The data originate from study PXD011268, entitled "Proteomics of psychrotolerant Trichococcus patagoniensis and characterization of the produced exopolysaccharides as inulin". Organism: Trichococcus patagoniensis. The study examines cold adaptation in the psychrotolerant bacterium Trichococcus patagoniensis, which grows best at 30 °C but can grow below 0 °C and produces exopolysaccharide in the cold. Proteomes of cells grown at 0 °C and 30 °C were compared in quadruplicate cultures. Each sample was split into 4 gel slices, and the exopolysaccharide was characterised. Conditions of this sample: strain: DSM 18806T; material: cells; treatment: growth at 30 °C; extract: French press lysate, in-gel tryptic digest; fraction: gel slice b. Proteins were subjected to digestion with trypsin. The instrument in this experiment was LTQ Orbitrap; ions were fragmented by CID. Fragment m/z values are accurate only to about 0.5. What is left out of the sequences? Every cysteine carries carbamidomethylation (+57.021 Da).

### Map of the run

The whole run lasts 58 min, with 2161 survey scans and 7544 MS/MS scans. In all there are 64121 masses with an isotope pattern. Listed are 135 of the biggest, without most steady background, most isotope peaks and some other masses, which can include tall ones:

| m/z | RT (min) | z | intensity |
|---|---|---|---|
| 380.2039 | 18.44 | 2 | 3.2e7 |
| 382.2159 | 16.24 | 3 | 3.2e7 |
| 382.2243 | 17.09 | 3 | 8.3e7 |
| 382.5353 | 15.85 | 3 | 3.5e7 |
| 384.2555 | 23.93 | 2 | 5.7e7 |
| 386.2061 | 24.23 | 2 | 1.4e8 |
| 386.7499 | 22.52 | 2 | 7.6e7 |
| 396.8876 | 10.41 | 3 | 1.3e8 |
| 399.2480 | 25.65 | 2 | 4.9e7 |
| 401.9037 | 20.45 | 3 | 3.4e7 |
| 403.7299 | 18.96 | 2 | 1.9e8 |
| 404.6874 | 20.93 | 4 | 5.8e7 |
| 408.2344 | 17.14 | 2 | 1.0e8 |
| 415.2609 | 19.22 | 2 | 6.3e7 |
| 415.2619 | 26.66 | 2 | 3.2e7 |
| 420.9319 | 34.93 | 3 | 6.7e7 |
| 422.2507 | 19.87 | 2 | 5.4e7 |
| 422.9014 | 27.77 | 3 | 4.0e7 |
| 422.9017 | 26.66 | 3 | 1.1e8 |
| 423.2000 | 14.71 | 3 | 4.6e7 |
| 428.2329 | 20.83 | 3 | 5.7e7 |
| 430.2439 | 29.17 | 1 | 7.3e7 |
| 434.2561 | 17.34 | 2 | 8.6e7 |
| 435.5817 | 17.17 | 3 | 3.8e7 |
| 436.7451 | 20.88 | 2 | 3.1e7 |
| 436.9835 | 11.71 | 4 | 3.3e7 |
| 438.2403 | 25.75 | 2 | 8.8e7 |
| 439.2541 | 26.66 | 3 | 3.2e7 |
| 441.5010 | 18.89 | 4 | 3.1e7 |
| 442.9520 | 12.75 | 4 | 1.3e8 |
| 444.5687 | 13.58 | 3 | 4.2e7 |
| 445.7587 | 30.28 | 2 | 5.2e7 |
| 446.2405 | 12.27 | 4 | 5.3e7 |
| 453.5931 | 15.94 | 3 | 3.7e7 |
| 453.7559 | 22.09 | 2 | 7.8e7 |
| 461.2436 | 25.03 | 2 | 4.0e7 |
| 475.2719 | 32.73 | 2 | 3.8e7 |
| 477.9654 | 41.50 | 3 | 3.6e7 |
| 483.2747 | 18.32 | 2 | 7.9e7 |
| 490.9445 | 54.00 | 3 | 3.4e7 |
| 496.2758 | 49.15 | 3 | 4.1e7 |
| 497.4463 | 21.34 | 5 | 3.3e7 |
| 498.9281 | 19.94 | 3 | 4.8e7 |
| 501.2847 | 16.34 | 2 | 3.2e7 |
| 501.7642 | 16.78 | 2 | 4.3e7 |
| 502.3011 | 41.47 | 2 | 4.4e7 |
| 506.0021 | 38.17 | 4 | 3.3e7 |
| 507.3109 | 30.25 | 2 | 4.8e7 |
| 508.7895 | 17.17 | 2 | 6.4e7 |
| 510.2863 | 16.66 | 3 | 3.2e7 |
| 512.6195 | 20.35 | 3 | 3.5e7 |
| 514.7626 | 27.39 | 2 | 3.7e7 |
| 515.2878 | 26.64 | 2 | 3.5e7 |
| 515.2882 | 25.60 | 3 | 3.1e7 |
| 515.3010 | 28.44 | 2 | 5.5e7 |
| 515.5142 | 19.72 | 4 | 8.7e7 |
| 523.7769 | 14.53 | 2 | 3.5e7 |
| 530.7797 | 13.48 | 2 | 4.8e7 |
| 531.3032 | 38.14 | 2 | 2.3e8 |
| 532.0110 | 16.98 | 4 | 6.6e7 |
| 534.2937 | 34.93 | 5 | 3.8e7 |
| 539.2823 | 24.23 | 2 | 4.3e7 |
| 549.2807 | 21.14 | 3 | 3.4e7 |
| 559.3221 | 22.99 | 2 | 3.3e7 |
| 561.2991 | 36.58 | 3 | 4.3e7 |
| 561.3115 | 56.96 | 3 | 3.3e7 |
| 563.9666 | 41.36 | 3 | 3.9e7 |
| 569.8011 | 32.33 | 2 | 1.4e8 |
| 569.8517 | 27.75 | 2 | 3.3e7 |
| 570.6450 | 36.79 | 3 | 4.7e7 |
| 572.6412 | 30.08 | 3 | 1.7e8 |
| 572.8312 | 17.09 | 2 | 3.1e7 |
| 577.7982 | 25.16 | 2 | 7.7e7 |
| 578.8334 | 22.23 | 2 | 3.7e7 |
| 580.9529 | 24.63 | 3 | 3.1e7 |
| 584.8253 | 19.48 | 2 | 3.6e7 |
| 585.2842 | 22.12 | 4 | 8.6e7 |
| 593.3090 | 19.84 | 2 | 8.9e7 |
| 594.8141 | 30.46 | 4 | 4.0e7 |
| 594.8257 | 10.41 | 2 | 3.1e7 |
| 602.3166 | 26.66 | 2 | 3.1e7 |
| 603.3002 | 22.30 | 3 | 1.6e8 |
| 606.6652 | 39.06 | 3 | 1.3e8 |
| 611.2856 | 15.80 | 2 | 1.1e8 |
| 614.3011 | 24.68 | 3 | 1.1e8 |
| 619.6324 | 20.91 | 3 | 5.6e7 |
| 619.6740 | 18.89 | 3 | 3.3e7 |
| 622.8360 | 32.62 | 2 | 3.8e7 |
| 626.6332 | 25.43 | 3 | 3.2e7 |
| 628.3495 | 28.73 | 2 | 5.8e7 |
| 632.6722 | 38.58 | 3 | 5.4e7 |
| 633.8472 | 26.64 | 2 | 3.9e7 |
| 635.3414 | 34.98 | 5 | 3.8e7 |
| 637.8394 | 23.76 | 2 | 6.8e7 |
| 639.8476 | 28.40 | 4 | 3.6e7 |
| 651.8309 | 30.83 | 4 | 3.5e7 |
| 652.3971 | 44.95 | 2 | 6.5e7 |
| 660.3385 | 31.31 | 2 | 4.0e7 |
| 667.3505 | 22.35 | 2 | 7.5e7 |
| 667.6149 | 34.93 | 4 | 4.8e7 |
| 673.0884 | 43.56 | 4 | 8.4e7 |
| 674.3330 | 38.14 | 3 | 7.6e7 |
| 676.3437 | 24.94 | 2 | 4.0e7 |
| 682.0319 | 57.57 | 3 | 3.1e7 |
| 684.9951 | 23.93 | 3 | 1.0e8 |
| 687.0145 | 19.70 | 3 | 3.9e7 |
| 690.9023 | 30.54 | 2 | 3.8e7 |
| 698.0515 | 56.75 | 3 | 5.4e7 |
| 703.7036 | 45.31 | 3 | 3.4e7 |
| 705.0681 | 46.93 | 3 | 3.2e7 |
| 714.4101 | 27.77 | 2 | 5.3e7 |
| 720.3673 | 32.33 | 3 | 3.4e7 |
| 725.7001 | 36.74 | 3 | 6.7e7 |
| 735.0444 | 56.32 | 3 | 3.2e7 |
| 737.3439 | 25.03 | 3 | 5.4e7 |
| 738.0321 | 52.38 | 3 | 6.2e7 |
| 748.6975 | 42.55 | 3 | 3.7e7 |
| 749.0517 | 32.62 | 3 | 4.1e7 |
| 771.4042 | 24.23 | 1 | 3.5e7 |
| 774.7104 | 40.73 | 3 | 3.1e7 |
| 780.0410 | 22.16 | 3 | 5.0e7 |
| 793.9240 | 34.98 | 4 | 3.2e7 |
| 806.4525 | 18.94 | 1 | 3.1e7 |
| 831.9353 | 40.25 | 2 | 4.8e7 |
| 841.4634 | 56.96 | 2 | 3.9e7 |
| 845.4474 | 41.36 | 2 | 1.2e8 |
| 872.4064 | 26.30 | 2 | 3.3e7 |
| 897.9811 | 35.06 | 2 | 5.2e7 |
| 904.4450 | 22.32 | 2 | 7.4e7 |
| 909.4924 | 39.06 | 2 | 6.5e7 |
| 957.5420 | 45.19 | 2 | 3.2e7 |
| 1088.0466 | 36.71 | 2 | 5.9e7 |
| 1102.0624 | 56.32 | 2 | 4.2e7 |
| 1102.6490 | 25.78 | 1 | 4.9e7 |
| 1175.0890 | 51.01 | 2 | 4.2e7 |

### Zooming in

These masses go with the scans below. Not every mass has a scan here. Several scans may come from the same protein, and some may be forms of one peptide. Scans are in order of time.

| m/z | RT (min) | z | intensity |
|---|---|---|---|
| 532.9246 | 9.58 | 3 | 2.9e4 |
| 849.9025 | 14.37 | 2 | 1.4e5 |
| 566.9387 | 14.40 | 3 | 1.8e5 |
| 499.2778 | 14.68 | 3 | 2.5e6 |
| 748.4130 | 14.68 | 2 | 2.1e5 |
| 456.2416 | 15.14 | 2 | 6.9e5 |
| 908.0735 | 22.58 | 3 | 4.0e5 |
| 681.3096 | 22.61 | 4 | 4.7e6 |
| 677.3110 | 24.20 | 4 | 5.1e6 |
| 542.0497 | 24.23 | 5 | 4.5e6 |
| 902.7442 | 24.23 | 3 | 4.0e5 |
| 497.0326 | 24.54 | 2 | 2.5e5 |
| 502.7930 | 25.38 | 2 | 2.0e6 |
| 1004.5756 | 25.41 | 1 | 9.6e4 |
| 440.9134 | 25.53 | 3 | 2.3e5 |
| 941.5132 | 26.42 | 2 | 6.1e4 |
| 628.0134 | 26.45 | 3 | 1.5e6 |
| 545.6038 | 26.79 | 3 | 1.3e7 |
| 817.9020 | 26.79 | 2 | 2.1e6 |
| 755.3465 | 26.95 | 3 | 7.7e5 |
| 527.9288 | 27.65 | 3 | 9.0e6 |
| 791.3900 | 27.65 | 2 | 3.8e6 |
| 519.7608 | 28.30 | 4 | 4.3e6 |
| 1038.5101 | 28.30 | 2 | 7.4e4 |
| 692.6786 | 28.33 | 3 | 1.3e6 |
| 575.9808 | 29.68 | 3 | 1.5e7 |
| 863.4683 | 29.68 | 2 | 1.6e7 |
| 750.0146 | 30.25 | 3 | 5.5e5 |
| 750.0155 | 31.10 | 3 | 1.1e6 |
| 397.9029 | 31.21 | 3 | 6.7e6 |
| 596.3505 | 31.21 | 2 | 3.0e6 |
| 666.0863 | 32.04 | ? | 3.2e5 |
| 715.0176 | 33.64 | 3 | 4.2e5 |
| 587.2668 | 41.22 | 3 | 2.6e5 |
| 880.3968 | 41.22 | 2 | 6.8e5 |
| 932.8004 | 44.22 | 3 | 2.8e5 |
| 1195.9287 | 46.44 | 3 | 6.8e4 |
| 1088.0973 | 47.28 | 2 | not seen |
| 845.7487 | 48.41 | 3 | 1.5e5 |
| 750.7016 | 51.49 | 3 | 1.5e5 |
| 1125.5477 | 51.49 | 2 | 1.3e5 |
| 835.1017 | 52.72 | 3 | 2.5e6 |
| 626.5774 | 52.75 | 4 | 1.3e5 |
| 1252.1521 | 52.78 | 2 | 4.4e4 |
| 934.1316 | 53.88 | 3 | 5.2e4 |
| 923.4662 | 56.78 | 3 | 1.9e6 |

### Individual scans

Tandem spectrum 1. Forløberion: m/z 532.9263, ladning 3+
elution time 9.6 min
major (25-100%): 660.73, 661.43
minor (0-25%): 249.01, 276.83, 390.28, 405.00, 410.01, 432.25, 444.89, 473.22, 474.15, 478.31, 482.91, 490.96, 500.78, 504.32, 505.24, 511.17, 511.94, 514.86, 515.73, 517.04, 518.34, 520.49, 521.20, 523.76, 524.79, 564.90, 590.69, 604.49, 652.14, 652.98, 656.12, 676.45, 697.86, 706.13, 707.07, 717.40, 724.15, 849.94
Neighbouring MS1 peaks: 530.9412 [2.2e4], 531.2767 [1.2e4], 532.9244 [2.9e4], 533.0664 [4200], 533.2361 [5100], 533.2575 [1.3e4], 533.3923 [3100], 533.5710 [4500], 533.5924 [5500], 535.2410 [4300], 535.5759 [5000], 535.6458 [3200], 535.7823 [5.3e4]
Ion assignments: 390.28 = y3, 518.34 = y4, 676.45 = y6, 660.73 = y12(2+), 717.40 = y13(2+), 604.49 = b11(2+), 652.14 = y12-H2O(2+)
Assignment: YLDNEKSASAQQSR [99%]

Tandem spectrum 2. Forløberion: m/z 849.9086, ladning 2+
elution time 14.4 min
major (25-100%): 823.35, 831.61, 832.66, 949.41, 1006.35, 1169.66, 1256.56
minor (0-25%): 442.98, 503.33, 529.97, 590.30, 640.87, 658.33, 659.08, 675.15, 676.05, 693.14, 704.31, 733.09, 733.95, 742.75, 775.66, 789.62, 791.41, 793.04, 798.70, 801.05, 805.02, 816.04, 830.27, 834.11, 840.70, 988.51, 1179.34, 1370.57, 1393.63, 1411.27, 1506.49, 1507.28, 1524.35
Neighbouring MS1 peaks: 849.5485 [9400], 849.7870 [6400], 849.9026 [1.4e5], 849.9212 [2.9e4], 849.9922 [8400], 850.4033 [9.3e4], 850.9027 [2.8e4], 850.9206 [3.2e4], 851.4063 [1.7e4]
Ion assignments: 503.33 = y4, 590.30 = y5, 704.31 = y6, 791.41 = y7, 949.41 = y9, 1006.35 = y10, 1169.66 = y11, 1256.56 = y12, 1370.57 = y13, 742.75 = y14(2+), 442.98 = b4, 529.97 = b5, 693.14 = b6, 1411.27 = b14, 830.27 = y8-H2O, 988.51 = y10-H2O, 733.95 = y14-H2O(2+), 675.15 = b6-H2O, 676.05 = b6-NH3, 733.09 = b7-NH3, 1179.34 = b12-NH3, 1393.63 = b14-H2O, 1506.49 = b15-H2O, 823.35 = a8, 840.70 = parent-H2O(2+)
Assignment: ITNNSYGTGSNSSQLR [99%]

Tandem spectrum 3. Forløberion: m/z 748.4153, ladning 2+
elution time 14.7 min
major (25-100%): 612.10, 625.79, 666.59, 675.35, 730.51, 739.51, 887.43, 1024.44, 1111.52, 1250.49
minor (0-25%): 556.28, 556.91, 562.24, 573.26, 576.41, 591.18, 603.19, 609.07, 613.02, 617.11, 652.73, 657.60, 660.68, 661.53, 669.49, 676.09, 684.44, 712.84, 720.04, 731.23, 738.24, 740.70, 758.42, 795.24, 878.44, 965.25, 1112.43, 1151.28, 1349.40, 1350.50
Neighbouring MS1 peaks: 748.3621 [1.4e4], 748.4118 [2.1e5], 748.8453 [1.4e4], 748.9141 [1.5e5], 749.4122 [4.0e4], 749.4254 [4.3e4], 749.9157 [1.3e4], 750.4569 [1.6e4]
Ion assignments: 573.26 = y5, 758.42 = y7, 887.43 = y8, 1024.44 = y9, 1111.52 = y10, 669.49 = y12(2+), 712.84 = y13(2+), 738.24 = b7, 795.24 = b8, 576.41 = b11(2+), 1250.49 = b12, 625.79 = b12(2+), 675.35 = b13(2+), 591.18 = b6-H2O, 556.28 = y10(2+) or y5-NH3, 739.51 = parent-H2O(2+), 1112.43 = y10 isotope
Assignment: ASLLSHEGKNNVVK [99%]

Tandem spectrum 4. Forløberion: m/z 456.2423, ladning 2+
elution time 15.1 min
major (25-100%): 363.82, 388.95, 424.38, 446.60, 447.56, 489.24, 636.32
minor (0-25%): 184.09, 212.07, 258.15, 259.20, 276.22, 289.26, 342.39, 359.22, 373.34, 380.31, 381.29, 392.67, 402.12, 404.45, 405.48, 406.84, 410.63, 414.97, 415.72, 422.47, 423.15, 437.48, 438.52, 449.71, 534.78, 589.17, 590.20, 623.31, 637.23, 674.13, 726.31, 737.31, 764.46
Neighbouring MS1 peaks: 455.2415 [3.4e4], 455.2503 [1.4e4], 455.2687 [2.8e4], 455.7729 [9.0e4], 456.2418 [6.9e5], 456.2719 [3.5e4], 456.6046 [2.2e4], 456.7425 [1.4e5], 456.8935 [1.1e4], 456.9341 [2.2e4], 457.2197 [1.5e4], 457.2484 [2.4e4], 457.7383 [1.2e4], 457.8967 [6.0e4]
Ion assignments: 289.26 = y2, 402.12 = y3, 489.24 = y4, 636.32 = y5, 764.46 = y6, 276.22 = b2, 423.15 = b3, 623.31 = b5, 737.31 = b6, 258.15 = b2-H2O, 637.23 = y5 isotope
Assignment: M(ox)KFSINR [99%]

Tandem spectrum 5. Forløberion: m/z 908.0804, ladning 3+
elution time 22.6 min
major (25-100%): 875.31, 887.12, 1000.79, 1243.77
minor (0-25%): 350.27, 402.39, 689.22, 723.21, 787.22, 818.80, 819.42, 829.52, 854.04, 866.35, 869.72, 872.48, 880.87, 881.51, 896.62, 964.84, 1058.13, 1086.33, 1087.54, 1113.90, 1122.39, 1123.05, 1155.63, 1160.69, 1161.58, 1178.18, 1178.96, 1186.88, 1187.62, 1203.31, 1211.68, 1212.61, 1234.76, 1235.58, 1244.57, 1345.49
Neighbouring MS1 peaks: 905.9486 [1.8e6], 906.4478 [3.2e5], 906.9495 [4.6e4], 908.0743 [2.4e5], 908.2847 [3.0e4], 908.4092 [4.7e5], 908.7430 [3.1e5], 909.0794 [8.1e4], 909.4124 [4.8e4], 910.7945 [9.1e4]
Ion assignments: 402.39 = y3, 866.35 = y7, 1086.33 = y9, 1345.49 = y12, 872.48 = y15(2+), 964.84 = y17(2+), 1000.79 = y18(2+), 1058.13 = y19(2+), 1122.39 = y20(2+), 1186.88 = y21(2+), 1243.77 = y22(2+), 829.52 = y22(3+), 875.31 = y23(3+), 350.27 = b3, 723.21 = b6, 689.22 = b12(2+), 818.80 = b15(2+), 1160.69 = b21(2+), 1178.18 = y21-H2O(2+), 1234.76 = y22-H2O(2+) or y22-NH3(2+)
Assignment: VHLEEDAGKNM(ox)HGSDGYSYVDLNR [90%]

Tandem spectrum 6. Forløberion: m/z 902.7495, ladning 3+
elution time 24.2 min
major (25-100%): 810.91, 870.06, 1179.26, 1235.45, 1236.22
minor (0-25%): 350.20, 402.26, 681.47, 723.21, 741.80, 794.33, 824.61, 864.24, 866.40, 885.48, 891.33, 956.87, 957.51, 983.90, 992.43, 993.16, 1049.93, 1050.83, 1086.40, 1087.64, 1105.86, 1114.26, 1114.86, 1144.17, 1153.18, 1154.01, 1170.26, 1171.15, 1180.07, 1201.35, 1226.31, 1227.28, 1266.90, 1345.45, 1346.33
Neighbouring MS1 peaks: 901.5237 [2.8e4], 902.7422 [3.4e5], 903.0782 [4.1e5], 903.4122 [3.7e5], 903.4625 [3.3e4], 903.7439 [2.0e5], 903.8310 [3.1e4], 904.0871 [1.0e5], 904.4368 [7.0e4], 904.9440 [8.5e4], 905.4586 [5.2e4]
Against scan 5, this peptide measures about 15.99 Da lighter. Recurring here: that scan's b3, b6, y3, y7, y9 and y12. Moved by the same mass, divided by the ion's charge: that scan's b12(2+) to 681.47, b15(2+) to 810.91, b21(2+) to 1153.18, y15(2+) to 864.24, y17(2+) to 956.87.
Ion assignments: 402.26 = y3, 866.40 = y7, 1086.40 = y9, 1201.35 = y10, 1345.45 = y12, 741.80 = y13(2+), 864.24 = y15(2+), 956.87 = y17(2+), 992.43 = y18(2+), 1049.93 = y19(2+), 1114.86 = y20(2+), 1179.26 = y21(2+), 1235.45 = y22(2+), 350.20 = b3, 723.21 = b6, 794.33 = b7, 681.47 = b12(2+), 810.91 = b15(2+), 1153.18 = b21(2+), 1346.33 = y12 isotope
Assignment: VHLEEDAGKNMHGSDGYSYVDLNR [99%]

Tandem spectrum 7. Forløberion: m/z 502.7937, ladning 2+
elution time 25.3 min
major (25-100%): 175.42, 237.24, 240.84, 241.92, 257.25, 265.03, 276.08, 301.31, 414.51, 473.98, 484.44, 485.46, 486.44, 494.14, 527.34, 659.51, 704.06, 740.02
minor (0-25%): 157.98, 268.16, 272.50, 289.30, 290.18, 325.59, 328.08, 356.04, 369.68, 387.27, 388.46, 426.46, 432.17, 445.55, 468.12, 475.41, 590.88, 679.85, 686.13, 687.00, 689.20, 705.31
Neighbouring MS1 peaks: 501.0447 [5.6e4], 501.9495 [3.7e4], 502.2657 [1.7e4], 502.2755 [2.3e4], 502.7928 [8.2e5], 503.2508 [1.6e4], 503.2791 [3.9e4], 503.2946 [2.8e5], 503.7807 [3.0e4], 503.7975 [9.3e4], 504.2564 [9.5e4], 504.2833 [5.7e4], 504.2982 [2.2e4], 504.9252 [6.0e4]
Ion assignments: 301.31 = y3, 414.51 = y4, 527.34 = y5, 265.03 = b2, 237.24 = a2, 494.14 = parent-H2O(2+)
Assignment: TYNVIIPGK [95%]

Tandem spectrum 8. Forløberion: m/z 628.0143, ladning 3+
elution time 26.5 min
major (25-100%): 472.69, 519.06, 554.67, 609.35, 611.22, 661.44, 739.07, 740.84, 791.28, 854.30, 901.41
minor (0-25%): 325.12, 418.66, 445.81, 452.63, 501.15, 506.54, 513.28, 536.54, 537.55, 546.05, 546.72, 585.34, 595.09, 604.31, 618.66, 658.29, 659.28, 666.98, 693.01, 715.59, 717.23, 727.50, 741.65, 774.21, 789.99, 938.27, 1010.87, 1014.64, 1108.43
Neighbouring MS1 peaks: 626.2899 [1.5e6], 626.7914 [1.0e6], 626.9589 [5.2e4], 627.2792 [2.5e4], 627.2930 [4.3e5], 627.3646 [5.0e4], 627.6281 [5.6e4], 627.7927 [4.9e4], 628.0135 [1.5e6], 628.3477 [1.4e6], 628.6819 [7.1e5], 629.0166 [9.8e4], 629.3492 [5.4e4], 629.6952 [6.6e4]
Ion assignments: 774.21 = y6, 472.69 = y8(2+), 501.15 = y9(2+), 536.54 = y10(2+), 938.27 = b9, 1108.43 = b11, 554.67 = b11(2+), 611.22 = b12(2+), 854.30 = b16(2+) or y16-H2O(2+)
Assignment: RQAQVLNAGGIIQQETR [90%]

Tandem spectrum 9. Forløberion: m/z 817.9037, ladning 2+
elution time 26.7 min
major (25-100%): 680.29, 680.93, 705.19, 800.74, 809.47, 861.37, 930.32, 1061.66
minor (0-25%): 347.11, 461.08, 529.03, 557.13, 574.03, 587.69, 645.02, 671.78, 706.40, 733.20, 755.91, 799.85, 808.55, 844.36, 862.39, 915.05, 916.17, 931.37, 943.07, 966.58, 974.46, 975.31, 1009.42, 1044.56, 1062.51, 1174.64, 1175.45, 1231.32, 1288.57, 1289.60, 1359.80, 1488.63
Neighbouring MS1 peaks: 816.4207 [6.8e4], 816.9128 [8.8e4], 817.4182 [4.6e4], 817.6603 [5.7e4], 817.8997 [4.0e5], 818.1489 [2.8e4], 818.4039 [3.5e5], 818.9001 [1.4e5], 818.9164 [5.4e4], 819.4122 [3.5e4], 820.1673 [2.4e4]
Ion assignments: 705.19 = y6, 861.37 = y7, 974.46 = y8, 1061.66 = y9, 1174.64 = y10, 1288.57 = y11, 645.02 = y11(2+), 347.11 = b3, 574.03 = b5, 930.32 = b8, 1231.32 = b11, 1488.63 = b13, 844.36 = y7-NH3, 1044.56 = y9-NH3, 557.13 = b5-NH3, 1009.42 = b9-H2O, 461.08 = b4 or y4, 587.69 = y10(2+) or b10(2+), 680.29 = y12(2+) or b12(2+), 808.55 = parent-H2O(2+), 862.39 = y7 isotope, 931.37 = b8 isotope, 975.31 = y8 isotope, 1062.51 = y9 isotope, 1175.45 = y10 isotope
Assignment: CDANISIRPFGQEK [99%]

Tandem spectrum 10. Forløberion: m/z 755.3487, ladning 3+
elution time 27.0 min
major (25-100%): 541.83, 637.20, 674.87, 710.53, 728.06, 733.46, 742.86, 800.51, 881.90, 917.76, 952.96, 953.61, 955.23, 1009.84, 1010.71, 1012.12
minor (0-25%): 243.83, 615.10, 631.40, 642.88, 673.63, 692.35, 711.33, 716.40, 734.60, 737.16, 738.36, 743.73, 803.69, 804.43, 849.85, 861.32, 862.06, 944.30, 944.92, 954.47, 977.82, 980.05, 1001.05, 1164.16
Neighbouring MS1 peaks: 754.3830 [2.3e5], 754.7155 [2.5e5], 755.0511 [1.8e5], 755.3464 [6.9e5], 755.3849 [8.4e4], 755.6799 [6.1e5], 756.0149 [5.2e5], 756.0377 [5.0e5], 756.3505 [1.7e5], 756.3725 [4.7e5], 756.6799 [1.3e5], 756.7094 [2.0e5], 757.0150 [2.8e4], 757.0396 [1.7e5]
Ion assignments: 541.83 = y9(2+), 642.88 = y11(2+), 692.35 = y12(2+), 800.51 = y14(2+), 881.90 = y15(2+), 955.23 = y16(2+), 1012.12 = y17(2+), 980.05 = b17(2+)
Assignment: QIIM(ox)YTDVSDVKM(ox)EEGSMR [75%]; or QIIM(ox)YTDVSDVKMEEGSM(ox)R [15%]
Localization is not certain.

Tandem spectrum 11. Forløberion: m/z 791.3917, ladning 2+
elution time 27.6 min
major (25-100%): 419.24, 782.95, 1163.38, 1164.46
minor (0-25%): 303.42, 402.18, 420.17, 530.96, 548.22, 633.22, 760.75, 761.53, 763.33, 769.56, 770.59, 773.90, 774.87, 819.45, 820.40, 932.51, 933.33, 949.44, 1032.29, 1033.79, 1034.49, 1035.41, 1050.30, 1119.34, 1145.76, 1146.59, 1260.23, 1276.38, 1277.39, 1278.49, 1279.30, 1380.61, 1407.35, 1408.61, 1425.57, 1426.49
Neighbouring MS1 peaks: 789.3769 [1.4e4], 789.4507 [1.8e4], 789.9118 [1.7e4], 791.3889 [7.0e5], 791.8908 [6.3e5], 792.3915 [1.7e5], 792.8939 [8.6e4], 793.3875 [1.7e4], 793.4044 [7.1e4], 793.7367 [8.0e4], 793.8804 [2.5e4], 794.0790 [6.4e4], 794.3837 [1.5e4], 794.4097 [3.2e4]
Ion assignments: 633.22 = y5, 819.45 = y7, 1034.49 = y9, 1163.38 = y10, 1425.57 = y12, 548.22 = b4, 763.33 = b6, 949.44 = b8, 1050.30 = b9, 1276.38 = b11, 1407.35 = b12, 1408.61 = y12-NH3, 530.96 = b4-NH3, 1032.29 = b9-H2O, 402.18 = b3-NH3 or y3-NH3, 419.24 = y3 or b3, 1035.41 = y9 isotope, 1164.46 = y10 isotope, 1277.39 = b11 isotope, 1426.49 = y12 isotope
Assignment: RFDETNGETILMR [99%]

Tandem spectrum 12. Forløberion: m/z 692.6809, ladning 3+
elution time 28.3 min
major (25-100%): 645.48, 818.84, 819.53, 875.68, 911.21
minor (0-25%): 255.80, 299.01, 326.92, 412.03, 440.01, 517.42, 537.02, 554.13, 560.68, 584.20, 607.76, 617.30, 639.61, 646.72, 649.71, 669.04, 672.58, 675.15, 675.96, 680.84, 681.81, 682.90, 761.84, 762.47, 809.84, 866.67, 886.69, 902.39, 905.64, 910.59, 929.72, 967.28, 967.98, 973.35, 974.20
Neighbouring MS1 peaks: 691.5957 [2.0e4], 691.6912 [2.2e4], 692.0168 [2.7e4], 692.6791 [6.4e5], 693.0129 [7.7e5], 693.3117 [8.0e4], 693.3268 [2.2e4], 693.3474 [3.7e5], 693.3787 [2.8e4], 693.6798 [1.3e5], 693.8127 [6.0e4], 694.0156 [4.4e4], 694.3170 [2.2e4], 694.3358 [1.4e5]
Ion assignments: 560.68 = y9(2+), 617.30 = y10(2+), 761.84 = y12(2+), 818.84 = y13(2+), 875.68 = y14(2+), 911.21 = y15(2+), 967.28 = y16(2+), 645.48 = y16(3+), 255.80 = b3, 326.92 = b4, 440.01 = b5, 554.13 = b6, 537.02 = b6-NH3
Assignment: AALALNCEISTETHFDRK [99%]

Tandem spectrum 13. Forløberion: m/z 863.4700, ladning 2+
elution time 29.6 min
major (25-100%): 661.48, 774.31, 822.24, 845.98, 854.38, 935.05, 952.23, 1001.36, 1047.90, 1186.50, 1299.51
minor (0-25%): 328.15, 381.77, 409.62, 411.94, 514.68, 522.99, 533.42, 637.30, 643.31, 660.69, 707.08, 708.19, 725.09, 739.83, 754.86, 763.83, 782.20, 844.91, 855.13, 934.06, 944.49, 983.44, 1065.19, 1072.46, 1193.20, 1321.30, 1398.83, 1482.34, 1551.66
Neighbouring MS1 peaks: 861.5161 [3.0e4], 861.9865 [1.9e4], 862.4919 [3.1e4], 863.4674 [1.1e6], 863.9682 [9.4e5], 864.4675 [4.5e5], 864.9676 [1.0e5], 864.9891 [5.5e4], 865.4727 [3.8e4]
Against scan 8, the neutral mass is about 156.10 Da lighter. The peaks in common include that scan's y6. Shifted by that mass: that scan's b9 to 782.20 (b8 here), b11 to 952.23 (b10 here).
Ion assignments: 661.48 = y5, 774.31 = y6, 944.49 = y8, 1001.36 = y9, 1072.46 = y10, 1186.50 = y11, 1299.51 = y12, 1398.83 = y13, 763.83 = y14(2+), 328.15 = b3, 725.09 = b7, 782.20 = b8, 952.23 = b10, 1551.66 = b15, 643.31 = y5-H2O, 983.44 = y9-H2O, 754.86 = y14-H2O(2+), 522.99 = b5-NH3, 637.30 = b6-NH3, 707.08 = b7-H2O, 708.19 = b7-NH3, 822.24 = b9-NH3, 854.38 = parent-H2O(2+), 855.13 = parent-NH3(2+)
Assignment: QAQVLNAGGIIQQETR [99%]

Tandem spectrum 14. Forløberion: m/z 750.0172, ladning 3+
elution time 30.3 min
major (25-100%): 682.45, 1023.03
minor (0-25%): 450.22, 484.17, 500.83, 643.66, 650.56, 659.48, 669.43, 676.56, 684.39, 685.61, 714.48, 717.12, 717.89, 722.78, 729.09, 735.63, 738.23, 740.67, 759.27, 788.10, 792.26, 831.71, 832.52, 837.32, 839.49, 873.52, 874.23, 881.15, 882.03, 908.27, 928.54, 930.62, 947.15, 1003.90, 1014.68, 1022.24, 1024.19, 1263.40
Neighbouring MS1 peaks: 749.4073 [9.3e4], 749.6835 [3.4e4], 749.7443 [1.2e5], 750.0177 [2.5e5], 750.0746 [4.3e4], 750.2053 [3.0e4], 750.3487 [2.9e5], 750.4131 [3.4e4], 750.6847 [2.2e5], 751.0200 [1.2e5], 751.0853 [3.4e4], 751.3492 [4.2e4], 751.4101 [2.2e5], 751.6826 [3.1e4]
Ion assignments: 684.39 = y12(2+), 1003.90 = y17(2+), 881.15 = b7, 882.03 = b7 isotope
Assignment: QIIM(ox)YTDVSDVKMEEGSMR [90%]

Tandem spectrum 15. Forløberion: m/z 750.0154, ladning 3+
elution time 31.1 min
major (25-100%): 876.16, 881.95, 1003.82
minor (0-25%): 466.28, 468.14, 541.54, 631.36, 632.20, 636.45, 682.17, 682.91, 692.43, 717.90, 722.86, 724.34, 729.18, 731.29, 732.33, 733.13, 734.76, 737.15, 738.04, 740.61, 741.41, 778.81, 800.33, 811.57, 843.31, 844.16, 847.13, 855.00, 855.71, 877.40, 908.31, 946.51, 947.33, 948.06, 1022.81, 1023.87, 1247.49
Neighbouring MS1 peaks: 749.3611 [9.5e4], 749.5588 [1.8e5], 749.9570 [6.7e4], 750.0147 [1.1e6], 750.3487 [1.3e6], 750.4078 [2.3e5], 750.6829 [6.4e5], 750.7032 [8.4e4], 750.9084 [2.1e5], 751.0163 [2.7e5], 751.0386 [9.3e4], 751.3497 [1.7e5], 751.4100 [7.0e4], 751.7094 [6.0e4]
Ion assignments: 466.28 = y4, 724.34 = y6, 692.43 = y12(2+), 800.33 = y14(2+), 881.95 = y15(2+), 1003.82 = y17(2+), 631.36 = b5-H2O, 732.33 = b6-H2O, 946.51 = b8-H2O, 947.33 = y16(2+) or b8-NH3
Assignment: QIIMYTDVSDVKMEEGSM(ox)R [95%]

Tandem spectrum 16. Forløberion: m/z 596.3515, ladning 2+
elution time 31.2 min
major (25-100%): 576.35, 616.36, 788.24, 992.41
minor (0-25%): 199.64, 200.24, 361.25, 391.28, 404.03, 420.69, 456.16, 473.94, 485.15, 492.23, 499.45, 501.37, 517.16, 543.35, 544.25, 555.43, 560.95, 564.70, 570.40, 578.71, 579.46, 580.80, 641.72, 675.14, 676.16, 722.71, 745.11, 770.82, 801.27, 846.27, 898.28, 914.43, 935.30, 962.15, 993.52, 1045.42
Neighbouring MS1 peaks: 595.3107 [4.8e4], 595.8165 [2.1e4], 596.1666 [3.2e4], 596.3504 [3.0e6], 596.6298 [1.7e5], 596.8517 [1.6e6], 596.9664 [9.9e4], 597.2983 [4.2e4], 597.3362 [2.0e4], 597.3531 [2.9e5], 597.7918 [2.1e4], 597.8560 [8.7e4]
Ion assignments: 576.35 = y5, 675.14 = y6, 788.24 = y7, 935.30 = y8, 992.41 = y9, 560.95 = y10(2+), 404.03 = b4, 517.16 = b5, 616.36 = b6, 801.27 = b8, 914.43 = b9, 1045.42 = b10, 676.16 = y6 isotope, 993.52 = y9 isotope
Assignment: AKGFLVGQIMK [99%]

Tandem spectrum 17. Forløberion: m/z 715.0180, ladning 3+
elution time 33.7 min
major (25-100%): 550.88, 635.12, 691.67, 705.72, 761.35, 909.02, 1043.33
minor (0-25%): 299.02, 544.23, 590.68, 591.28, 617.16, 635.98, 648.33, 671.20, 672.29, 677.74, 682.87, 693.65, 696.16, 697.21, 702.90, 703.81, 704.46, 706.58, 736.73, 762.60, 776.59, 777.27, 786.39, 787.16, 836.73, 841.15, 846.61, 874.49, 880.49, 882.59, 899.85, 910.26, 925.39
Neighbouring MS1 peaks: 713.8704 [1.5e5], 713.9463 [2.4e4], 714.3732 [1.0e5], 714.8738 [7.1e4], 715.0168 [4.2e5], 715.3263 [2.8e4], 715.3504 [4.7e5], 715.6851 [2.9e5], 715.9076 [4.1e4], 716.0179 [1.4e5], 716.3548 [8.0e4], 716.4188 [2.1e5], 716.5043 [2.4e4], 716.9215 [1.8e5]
Ion assignments: 591.28 = y4, 704.46 = y5, 761.35 = y6, 874.49 = y7, 550.88 = y9(2+), 672.29 = y11(2+), 736.73 = y12(2+), 786.39 = y13(2+), 836.73 = y14(2+), 880.49 = y15(2+), 909.02 = y16(2+), 671.20 = b6, 1043.33 = b9, 635.12 = b11(2+), 691.67 = b12(2+), 682.87 = b12-H2O(2+), 925.39 = b16-H2O(2+), 299.02 = a2, 544.23 = a5
Assignment: YYGSTVEKDPEIGIEWTR [99%]

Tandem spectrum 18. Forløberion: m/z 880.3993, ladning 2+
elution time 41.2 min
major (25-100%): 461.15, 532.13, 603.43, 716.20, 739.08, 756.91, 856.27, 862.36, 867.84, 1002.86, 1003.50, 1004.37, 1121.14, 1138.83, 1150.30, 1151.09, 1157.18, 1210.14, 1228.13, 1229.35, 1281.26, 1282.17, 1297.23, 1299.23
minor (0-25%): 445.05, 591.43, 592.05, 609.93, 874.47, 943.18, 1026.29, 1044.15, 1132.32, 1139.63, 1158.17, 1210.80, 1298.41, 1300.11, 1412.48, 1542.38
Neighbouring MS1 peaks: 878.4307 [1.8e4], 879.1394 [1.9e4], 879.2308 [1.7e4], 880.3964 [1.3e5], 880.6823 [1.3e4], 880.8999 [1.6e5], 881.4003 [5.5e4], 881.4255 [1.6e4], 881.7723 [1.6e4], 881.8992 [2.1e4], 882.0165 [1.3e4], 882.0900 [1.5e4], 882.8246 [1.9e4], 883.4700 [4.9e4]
Ion assignments: 461.15 = y5, 532.13 = y6, 716.20 = y8, 874.47 = y10, 1003.50 = y11, 1150.30 = y12, 1297.23 = y13, 1412.48 = y14, 609.93 = b5, 756.91 = b6, 943.18 = b8, 1044.15 = b9, 1157.18 = b10, 1228.13 = b11, 1299.23 = b12, 1542.38 = b15, 1132.32 = y12-H2O, 445.05 = b4-H2O, 592.05 = b5-H2O, 739.08 = b6-H2O, 1026.29 = b9-H2O, 1281.26 = b12-H2O, 1004.37 = y11 isotope, 1158.17 = b10 isotope, 1282.17 = b12-H2O isotope, 1298.41 = y13 isotope, 1300.11 = b12 isotope
Assignment: EMSDFFEGTLAAGADAK [99%]

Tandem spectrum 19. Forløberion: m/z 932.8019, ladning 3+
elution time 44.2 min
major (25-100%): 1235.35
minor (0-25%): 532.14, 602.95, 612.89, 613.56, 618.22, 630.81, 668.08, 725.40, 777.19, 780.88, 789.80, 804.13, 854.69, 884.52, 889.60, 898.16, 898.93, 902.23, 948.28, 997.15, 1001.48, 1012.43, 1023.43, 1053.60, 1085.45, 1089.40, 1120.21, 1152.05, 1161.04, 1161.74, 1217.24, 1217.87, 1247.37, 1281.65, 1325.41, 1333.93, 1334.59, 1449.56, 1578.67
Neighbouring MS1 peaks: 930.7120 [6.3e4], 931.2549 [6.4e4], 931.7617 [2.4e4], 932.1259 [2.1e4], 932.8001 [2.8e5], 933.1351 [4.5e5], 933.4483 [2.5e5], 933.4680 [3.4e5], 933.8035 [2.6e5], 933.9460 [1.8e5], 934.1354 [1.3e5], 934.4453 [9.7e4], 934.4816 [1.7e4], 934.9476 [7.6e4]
Ion assignments: 1001.48 = y9, 997.15 = y18(2+), 1053.60 = y19(2+), 1161.04 = y21(2+), 1217.87 = y22(2+), 1281.65 = y23(2+), 898.16 = b16(2+), 948.28 = b17(2+), 1012.43 = b18(2+), 884.52 = y8-H2O, 1152.05 = y21-H2O(2+), 889.60 = b16-H2O(2+)
Assignment: AYQISQLDNPIGHDGWVEIEVEGVK [90%]

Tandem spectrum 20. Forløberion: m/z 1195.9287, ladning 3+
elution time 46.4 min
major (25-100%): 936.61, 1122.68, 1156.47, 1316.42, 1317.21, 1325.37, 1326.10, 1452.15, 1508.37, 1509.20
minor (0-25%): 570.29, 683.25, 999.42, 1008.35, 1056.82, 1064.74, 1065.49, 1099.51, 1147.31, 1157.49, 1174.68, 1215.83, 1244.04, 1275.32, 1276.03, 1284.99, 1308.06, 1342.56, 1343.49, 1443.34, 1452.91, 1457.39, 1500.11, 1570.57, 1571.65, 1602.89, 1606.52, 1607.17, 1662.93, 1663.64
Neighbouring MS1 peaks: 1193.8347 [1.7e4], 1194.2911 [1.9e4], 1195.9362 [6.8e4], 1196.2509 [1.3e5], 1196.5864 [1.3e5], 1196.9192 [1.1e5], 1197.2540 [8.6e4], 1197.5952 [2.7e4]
Ion assignments: 570.29 = y5, 683.25 = y6, 936.61 = y9, 1099.51 = y10, 1156.47 = y11, 1342.56 = y12, 1457.39 = y13, 1284.99 = y24(2+), 1602.89 = y30(2+), 1275.32 = b12, 1008.35 = b19(2+), 1064.74 = b20(2+), 1122.68 = b21(2+), 1215.83 = b22(2+), 1244.04 = b23(2+), 1325.37 = b24(2+), 1452.15 = b27(2+), 1508.37 = b28(2+), 1607.17 = b30(2+), 1663.64 = b31(2+), 999.42 = b19-H2O(2+), 1316.42 = b24-H2O(2+), 1500.11 = b28-NH3(2+) or b28-H2O(2+), 1570.57 = y14 or b15-NH3, 1157.49 = y11 isotope, 1343.49 = y12 isotope
Assignment: M(ox)FSPSPAHFGAEPNTNTNVIDWGYPGVLPVINK [90%]

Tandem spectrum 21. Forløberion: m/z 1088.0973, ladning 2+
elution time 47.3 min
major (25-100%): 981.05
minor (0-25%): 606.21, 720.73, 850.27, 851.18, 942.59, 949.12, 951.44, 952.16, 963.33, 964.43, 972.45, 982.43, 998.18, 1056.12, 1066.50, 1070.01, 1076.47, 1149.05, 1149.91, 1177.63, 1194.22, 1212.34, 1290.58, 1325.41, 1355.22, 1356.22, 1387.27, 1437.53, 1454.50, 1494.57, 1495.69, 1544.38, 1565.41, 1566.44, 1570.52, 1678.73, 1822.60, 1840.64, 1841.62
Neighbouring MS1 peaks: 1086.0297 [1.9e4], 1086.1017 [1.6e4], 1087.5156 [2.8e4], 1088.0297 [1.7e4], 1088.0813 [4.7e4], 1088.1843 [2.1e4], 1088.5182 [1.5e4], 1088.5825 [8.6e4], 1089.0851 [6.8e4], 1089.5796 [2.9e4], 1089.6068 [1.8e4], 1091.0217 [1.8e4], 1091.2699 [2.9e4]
Ion assignments: 606.21 = y6, 850.27 = y8, 963.33 = y9, 1076.47 = y10, 1177.63 = y11, 1290.58 = y12, 1494.57 = y14, 1565.41 = y15, 1678.73 = y16, 981.05 = y19(2+), 998.18 = b10, 1212.34 = b12, 1325.41 = b13, 1454.50 = b14, 1840.64 = b18, 1822.60 = b18-H2O, 851.18 = y8 isotope, 964.43 = y9 isotope, 1495.69 = y14 isotope, 1566.44 = y15 isotope, 1841.62 = b18 isotope
Assignment: LTPANLAGM(ox)ITLIEDGTISTK [90%]

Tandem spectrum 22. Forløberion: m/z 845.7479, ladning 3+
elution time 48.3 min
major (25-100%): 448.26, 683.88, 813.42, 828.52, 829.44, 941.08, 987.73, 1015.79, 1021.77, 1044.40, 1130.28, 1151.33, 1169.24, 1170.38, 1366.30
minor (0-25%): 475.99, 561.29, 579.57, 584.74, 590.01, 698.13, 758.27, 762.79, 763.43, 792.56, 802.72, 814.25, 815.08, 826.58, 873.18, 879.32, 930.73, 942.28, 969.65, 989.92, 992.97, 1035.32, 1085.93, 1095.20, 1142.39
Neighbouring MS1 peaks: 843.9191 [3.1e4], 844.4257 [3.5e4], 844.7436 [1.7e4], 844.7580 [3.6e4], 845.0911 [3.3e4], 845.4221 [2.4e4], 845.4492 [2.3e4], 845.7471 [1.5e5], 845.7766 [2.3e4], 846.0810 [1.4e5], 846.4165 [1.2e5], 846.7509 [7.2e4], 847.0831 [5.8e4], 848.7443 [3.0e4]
Ion assignments: 561.29 = y5, 1366.30 = y12, 683.88 = y12(2+), 879.32 = y15(2+), 802.72 = y20(3+), 941.08 = b7, 1169.24 = b9, 698.13 = b11(2+), 873.18 = b14(2+), 1044.40 = b17(2+), 1095.20 = b18(2+), 1151.33 = b19(2+), 1085.93 = b18-H2O(2+), 1142.39 = b19-H2O(2+), 987.73 = b16(2+) or y17(2+), 1170.38 = b9 isotope
Assignment: ERYISEYDLPEYDAMVLTLSK [90%]

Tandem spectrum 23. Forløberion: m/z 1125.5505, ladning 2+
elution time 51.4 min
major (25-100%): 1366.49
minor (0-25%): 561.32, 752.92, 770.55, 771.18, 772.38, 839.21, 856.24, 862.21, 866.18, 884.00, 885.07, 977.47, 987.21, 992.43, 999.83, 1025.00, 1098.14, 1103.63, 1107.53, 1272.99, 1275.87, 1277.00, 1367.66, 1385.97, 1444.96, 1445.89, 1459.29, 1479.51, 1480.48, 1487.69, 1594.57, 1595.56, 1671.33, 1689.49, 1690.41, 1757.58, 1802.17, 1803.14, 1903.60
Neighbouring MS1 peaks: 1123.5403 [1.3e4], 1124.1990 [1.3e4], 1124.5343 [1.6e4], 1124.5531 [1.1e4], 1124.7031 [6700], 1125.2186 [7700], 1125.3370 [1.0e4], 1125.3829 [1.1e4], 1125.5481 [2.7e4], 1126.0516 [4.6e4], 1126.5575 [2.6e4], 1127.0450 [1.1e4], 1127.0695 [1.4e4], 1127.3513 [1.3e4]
Relative to scan 22, the neutral mass is about 285.14 Da lighter. The peaks in common include that scan's y5 and y12. Shifted by that mass: scan 22's b9 to 884.00 (b7 here).
Ion assignments: 561.32 = y5, 862.21 = y8, 1366.49 = y12, 1479.51 = y13, 1594.57 = y14, 1757.58 = y15, 987.21 = y17(2+), 771.18 = b6, 884.00 = b7, 1459.29 = b12, 1689.49 = b14, 1903.60 = b16, 752.92 = b6-H2O, 866.18 = b7-H2O, 856.24 = a7, 885.07 = b7 isotope, 1367.66 = y12 isotope, 1480.48 = y13 isotope, 1595.56 = y14 isotope, 1690.41 = b14 isotope
Assignment: YISEYDLPEYDAMVLTLSK [99%]

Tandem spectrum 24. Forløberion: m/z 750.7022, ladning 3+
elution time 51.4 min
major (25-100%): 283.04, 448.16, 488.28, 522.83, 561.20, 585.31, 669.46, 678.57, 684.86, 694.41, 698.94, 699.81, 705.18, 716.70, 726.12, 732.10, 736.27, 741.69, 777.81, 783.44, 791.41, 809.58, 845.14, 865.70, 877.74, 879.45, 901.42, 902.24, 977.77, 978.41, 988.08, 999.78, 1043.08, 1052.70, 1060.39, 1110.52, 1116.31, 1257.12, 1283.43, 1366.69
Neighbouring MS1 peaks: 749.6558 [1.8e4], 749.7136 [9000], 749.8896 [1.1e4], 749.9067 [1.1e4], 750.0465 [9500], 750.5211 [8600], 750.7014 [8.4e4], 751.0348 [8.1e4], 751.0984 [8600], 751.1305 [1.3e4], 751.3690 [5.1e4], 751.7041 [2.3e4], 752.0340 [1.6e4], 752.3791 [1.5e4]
Relative to scan 22, the neutral mass is about 285.14 Da lighter. Recurring here: that scan's y5, y12 and y15(2+).
Ion assignments: 448.16 = y4, 561.20 = y5, 791.41 = y7, 1366.69 = y12, 879.45 = y15(2+), 1110.52 = b9, 1052.70 = b18(2+)
Assignment: YISEYDLPEYDAMVLTLSK [90%]

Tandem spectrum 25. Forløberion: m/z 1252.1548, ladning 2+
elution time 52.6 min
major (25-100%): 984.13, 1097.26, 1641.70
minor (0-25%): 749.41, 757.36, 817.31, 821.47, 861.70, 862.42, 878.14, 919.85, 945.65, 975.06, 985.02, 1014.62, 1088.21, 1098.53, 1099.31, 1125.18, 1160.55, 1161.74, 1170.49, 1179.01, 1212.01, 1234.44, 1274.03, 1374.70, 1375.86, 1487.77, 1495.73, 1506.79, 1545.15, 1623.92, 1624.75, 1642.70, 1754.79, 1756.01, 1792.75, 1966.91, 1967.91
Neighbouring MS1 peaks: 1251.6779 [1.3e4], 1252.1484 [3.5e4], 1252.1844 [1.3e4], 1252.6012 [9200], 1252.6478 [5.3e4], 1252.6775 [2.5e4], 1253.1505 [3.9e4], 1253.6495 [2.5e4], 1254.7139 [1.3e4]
Ion assignments: 945.65 = y7, 1160.55 = y9, 1374.70 = y11, 1487.77 = y12, 1641.70 = y14, 821.47 = y14(2+), 1754.79 = y15, 878.14 = y15(2+), 1966.91 = y17, 984.13 = y17(2+), 1097.26 = y19(2+), 749.41 = b6, 862.42 = b7, 1179.01 = b20(2+), 1623.92 = y14-H2O, 1624.75 = y14-NH3, 975.06 = y17-H2O(2+), 1088.21 = y19-H2O(2+), 1161.74 = y9 isotope, 1375.86 = y11 isotope, 1642.70 = y14 isotope, 1967.91 = y17 isotope
Assignment: YFPEPDLPGLTISQEWIDRVK [99%]

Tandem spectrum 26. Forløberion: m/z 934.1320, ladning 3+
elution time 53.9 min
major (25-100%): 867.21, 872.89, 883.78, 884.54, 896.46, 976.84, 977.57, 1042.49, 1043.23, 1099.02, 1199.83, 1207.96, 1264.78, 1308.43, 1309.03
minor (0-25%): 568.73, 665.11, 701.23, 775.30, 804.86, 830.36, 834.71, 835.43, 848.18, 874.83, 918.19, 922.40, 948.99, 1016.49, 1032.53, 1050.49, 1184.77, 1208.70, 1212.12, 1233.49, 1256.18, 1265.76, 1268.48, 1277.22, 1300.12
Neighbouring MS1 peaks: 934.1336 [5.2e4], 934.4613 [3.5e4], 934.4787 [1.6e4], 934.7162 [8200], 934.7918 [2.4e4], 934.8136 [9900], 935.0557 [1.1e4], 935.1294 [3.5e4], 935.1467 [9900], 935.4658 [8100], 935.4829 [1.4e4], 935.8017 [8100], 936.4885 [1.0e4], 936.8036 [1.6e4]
Ion assignments: 775.30 = y7, 1032.53 = y9, 1233.49 = y11, 834.71 = y15(2+), 883.78 = y16(2+), 976.84 = y18(2+), 1042.49 = y19(2+), 1099.02 = y20(2+), 1207.96 = y21(2+), 1309.03 = y23(2+), 872.89 = y23(3+), 1277.22 = b23(2+), 1256.18 = y22-H2O(2+), 830.36 = b7-H2O, 1016.49 = b9-H2O
Assignment: LASNW(diox)LMGEVSAYLNSEKVELADTK [90%]

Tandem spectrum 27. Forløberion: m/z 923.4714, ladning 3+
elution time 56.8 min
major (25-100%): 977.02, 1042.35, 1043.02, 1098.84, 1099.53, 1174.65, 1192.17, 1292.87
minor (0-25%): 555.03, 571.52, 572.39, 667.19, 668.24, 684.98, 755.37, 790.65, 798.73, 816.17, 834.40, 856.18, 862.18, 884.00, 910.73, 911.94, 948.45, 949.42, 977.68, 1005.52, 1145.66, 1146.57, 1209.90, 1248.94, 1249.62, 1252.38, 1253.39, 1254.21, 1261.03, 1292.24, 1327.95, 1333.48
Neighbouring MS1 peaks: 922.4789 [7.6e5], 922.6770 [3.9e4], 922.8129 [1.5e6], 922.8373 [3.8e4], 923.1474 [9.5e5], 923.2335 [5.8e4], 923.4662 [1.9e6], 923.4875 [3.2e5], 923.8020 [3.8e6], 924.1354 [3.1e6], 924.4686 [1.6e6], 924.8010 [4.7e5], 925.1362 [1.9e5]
Against scan 26, this peptide measures about 31.98 Da lighter. Shared peaks include scan 26's y15(2+), y16(2+), y18(2+), y19(2+) and y20(2+). Moved by the same mass, divided by the ion's charge: that scan's b23(2+) to 1261.03, y21(2+) to 1192.17, y23(2+) to 1292.87, y23(3+) to 862.18.
Ion assignments: 755.37 = y13(2+), 834.40 = y15(2+), 884.00 = y16(2+), 948.45 = y17(2+), 977.02 = y18(2+), 1042.35 = y19(2+), 1098.84 = y20(2+), 1192.17 = y21(2+), 1248.94 = y22(2+), 1292.87 = y23(2+), 862.18 = y23(3+), 572.39 = b5, 1261.03 = b23(2+), 668.24 = b6-NH3, 816.17 = b7 or b15-H2O(2+)
Assignment: LASNWLMGEVSAYLNSEKVELADTK [99%]

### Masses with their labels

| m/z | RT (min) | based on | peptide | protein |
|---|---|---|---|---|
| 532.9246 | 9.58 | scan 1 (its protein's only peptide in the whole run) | YLDNEKSASAQQSR | DNA translocase FtsK (A0A2T5ILK2) (rests on one peptide) |
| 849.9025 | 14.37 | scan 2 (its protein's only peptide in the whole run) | ITNNSYGTGSNSSQLR | Subtilisin family serine protease (A0A2T5IKZ1) (rests on one peptide) |
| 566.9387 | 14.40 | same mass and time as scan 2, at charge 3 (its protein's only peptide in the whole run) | ITNNSYGTGSNSSQLR | Subtilisin family serine protease (A0A2T5IKZ1) (rests on one peptide) |
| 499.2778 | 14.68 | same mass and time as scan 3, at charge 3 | ASLLSHEGKNNVVK | Beta sliding clamp (A0A2T5IIJ4) |
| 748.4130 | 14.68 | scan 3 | ASLLSHEGKNNVVK | Beta sliding clamp (A0A2T5IIJ4) |
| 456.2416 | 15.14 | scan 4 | M(ox)KFSINR | Beta sliding clamp (A0A2T5IIJ4) |
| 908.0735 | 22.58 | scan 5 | VHLEEDAGKNM(ox)HGSDGYSYVDLNR | gatB |
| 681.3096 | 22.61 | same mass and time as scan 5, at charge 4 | VHLEEDAGKNM(ox)HGSDGYSYVDLNR | gatB |
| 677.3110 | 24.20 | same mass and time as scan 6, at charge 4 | VHLEEDAGKNMHGSDGYSYVDLNR | gatB |
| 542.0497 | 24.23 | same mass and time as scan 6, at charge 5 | VHLEEDAGKNMHGSDGYSYVDLNR | gatB |
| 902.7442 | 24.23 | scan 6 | VHLEEDAGKNMHGSDGYSYVDLNR | gatB |
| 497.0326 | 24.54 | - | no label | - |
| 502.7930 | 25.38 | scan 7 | TYNVIIPGK | Beta sliding clamp (A0A2T5IIJ4) |
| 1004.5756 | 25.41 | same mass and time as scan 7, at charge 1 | TYNVIIPGK | Beta sliding clamp (A0A2T5IIJ4) |
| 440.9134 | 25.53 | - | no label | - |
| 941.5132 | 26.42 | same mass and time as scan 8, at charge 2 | RQAQVLNAGGIIQQETR | gatB |
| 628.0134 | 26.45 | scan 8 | RQAQVLNAGGIIQQETR | gatB |
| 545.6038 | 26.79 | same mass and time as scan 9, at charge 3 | CDANISIRPFGQEK | gatB |
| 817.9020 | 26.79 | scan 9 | CDANISIRPFGQEK | gatB |
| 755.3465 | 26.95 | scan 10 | QIIM(ox)YTDVSDVKM(ox)EEGSMR (site uncertain) | gatB |
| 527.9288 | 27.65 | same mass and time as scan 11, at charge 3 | RFDETNGETILMR | gatB |
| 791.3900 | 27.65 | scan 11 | RFDETNGETILMR | gatB |
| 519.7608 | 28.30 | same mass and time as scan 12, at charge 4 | AALALNCEISTETHFDRK | gatB |
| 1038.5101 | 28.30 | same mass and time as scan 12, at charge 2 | AALALNCEISTETHFDRK | gatB |
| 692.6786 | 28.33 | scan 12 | AALALNCEISTETHFDRK | gatB |
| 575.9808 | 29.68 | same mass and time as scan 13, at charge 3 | QAQVLNAGGIIQQETR | gatB |
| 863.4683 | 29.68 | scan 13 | QAQVLNAGGIIQQETR | gatB |
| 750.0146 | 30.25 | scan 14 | QIIM(ox)YTDVSDVKMEEGSMR | gatB |
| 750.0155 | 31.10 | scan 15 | QIIMYTDVSDVKMEEGSM(ox)R | gatB |
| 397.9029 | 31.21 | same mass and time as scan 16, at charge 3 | AKGFLVGQIMK | gatB |
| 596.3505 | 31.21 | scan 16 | AKGFLVGQIMK | gatB |
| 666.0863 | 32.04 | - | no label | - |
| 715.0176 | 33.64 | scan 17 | YYGSTVEKDPEIGIEWTR | Oligopeptidase F (A0A2T5IR12) |
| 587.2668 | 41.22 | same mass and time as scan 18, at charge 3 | EMSDFFEGTLAAGADAK | gatB |
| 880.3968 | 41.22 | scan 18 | EMSDFFEGTLAAGADAK | gatB |
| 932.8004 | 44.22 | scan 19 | AYQISQLDNPIGHDGWVEIEVEGVK | gatB |
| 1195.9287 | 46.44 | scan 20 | M(ox)FSPSPAHFGAEPNTNTNVIDWGYPGVLPVINK | gatB |
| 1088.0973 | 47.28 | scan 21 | LTPANLAGM(ox)ITLIEDGTISTK | gatB |
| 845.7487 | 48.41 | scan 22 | ERYISEYDLPEYDAMVLTLSK | gatB |
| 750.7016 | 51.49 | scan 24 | YISEYDLPEYDAMVLTLSK | gatB |
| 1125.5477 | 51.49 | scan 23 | YISEYDLPEYDAMVLTLSK | gatB |
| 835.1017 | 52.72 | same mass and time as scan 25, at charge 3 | YFPEPDLPGLTISQEWIDRVK | gatB |
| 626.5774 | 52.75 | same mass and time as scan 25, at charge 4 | YFPEPDLPGLTISQEWIDRVK | gatB |
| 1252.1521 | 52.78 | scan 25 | YFPEPDLPGLTISQEWIDRVK | gatB |
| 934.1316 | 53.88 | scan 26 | LASNW(diox)LMGEVSAYLNSEKVELADTK | gatB |
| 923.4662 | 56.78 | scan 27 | LASNWLMGEVSAYLNSEKVELADTK | gatB |

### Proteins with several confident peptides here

- Scans 3, 4 and 7: 3 peptides of Beta sliding clamp (C8U37_11353, A0A2T5IIJ4). These scans cover residues 1-7, 200-208 and 279-292 of its 383 residues.
- Scans 5, 6, 8, 9, 10, 11, 12, 13, 14, 15, 16, 18, 19, 20, 21, 22, 23, 24, 25, 26 and 27: 16 peptides of Aspartyl/glutamyl-tRNA(Asn/Gln) amidotransferase subunit B (gatB, A0A2T5IMB8). These scans cover residues 21-53, 62-79, 89-113, 121-144, 173-205, 231-260, 270-290, 302-385 and 444-454 of its 476 residues.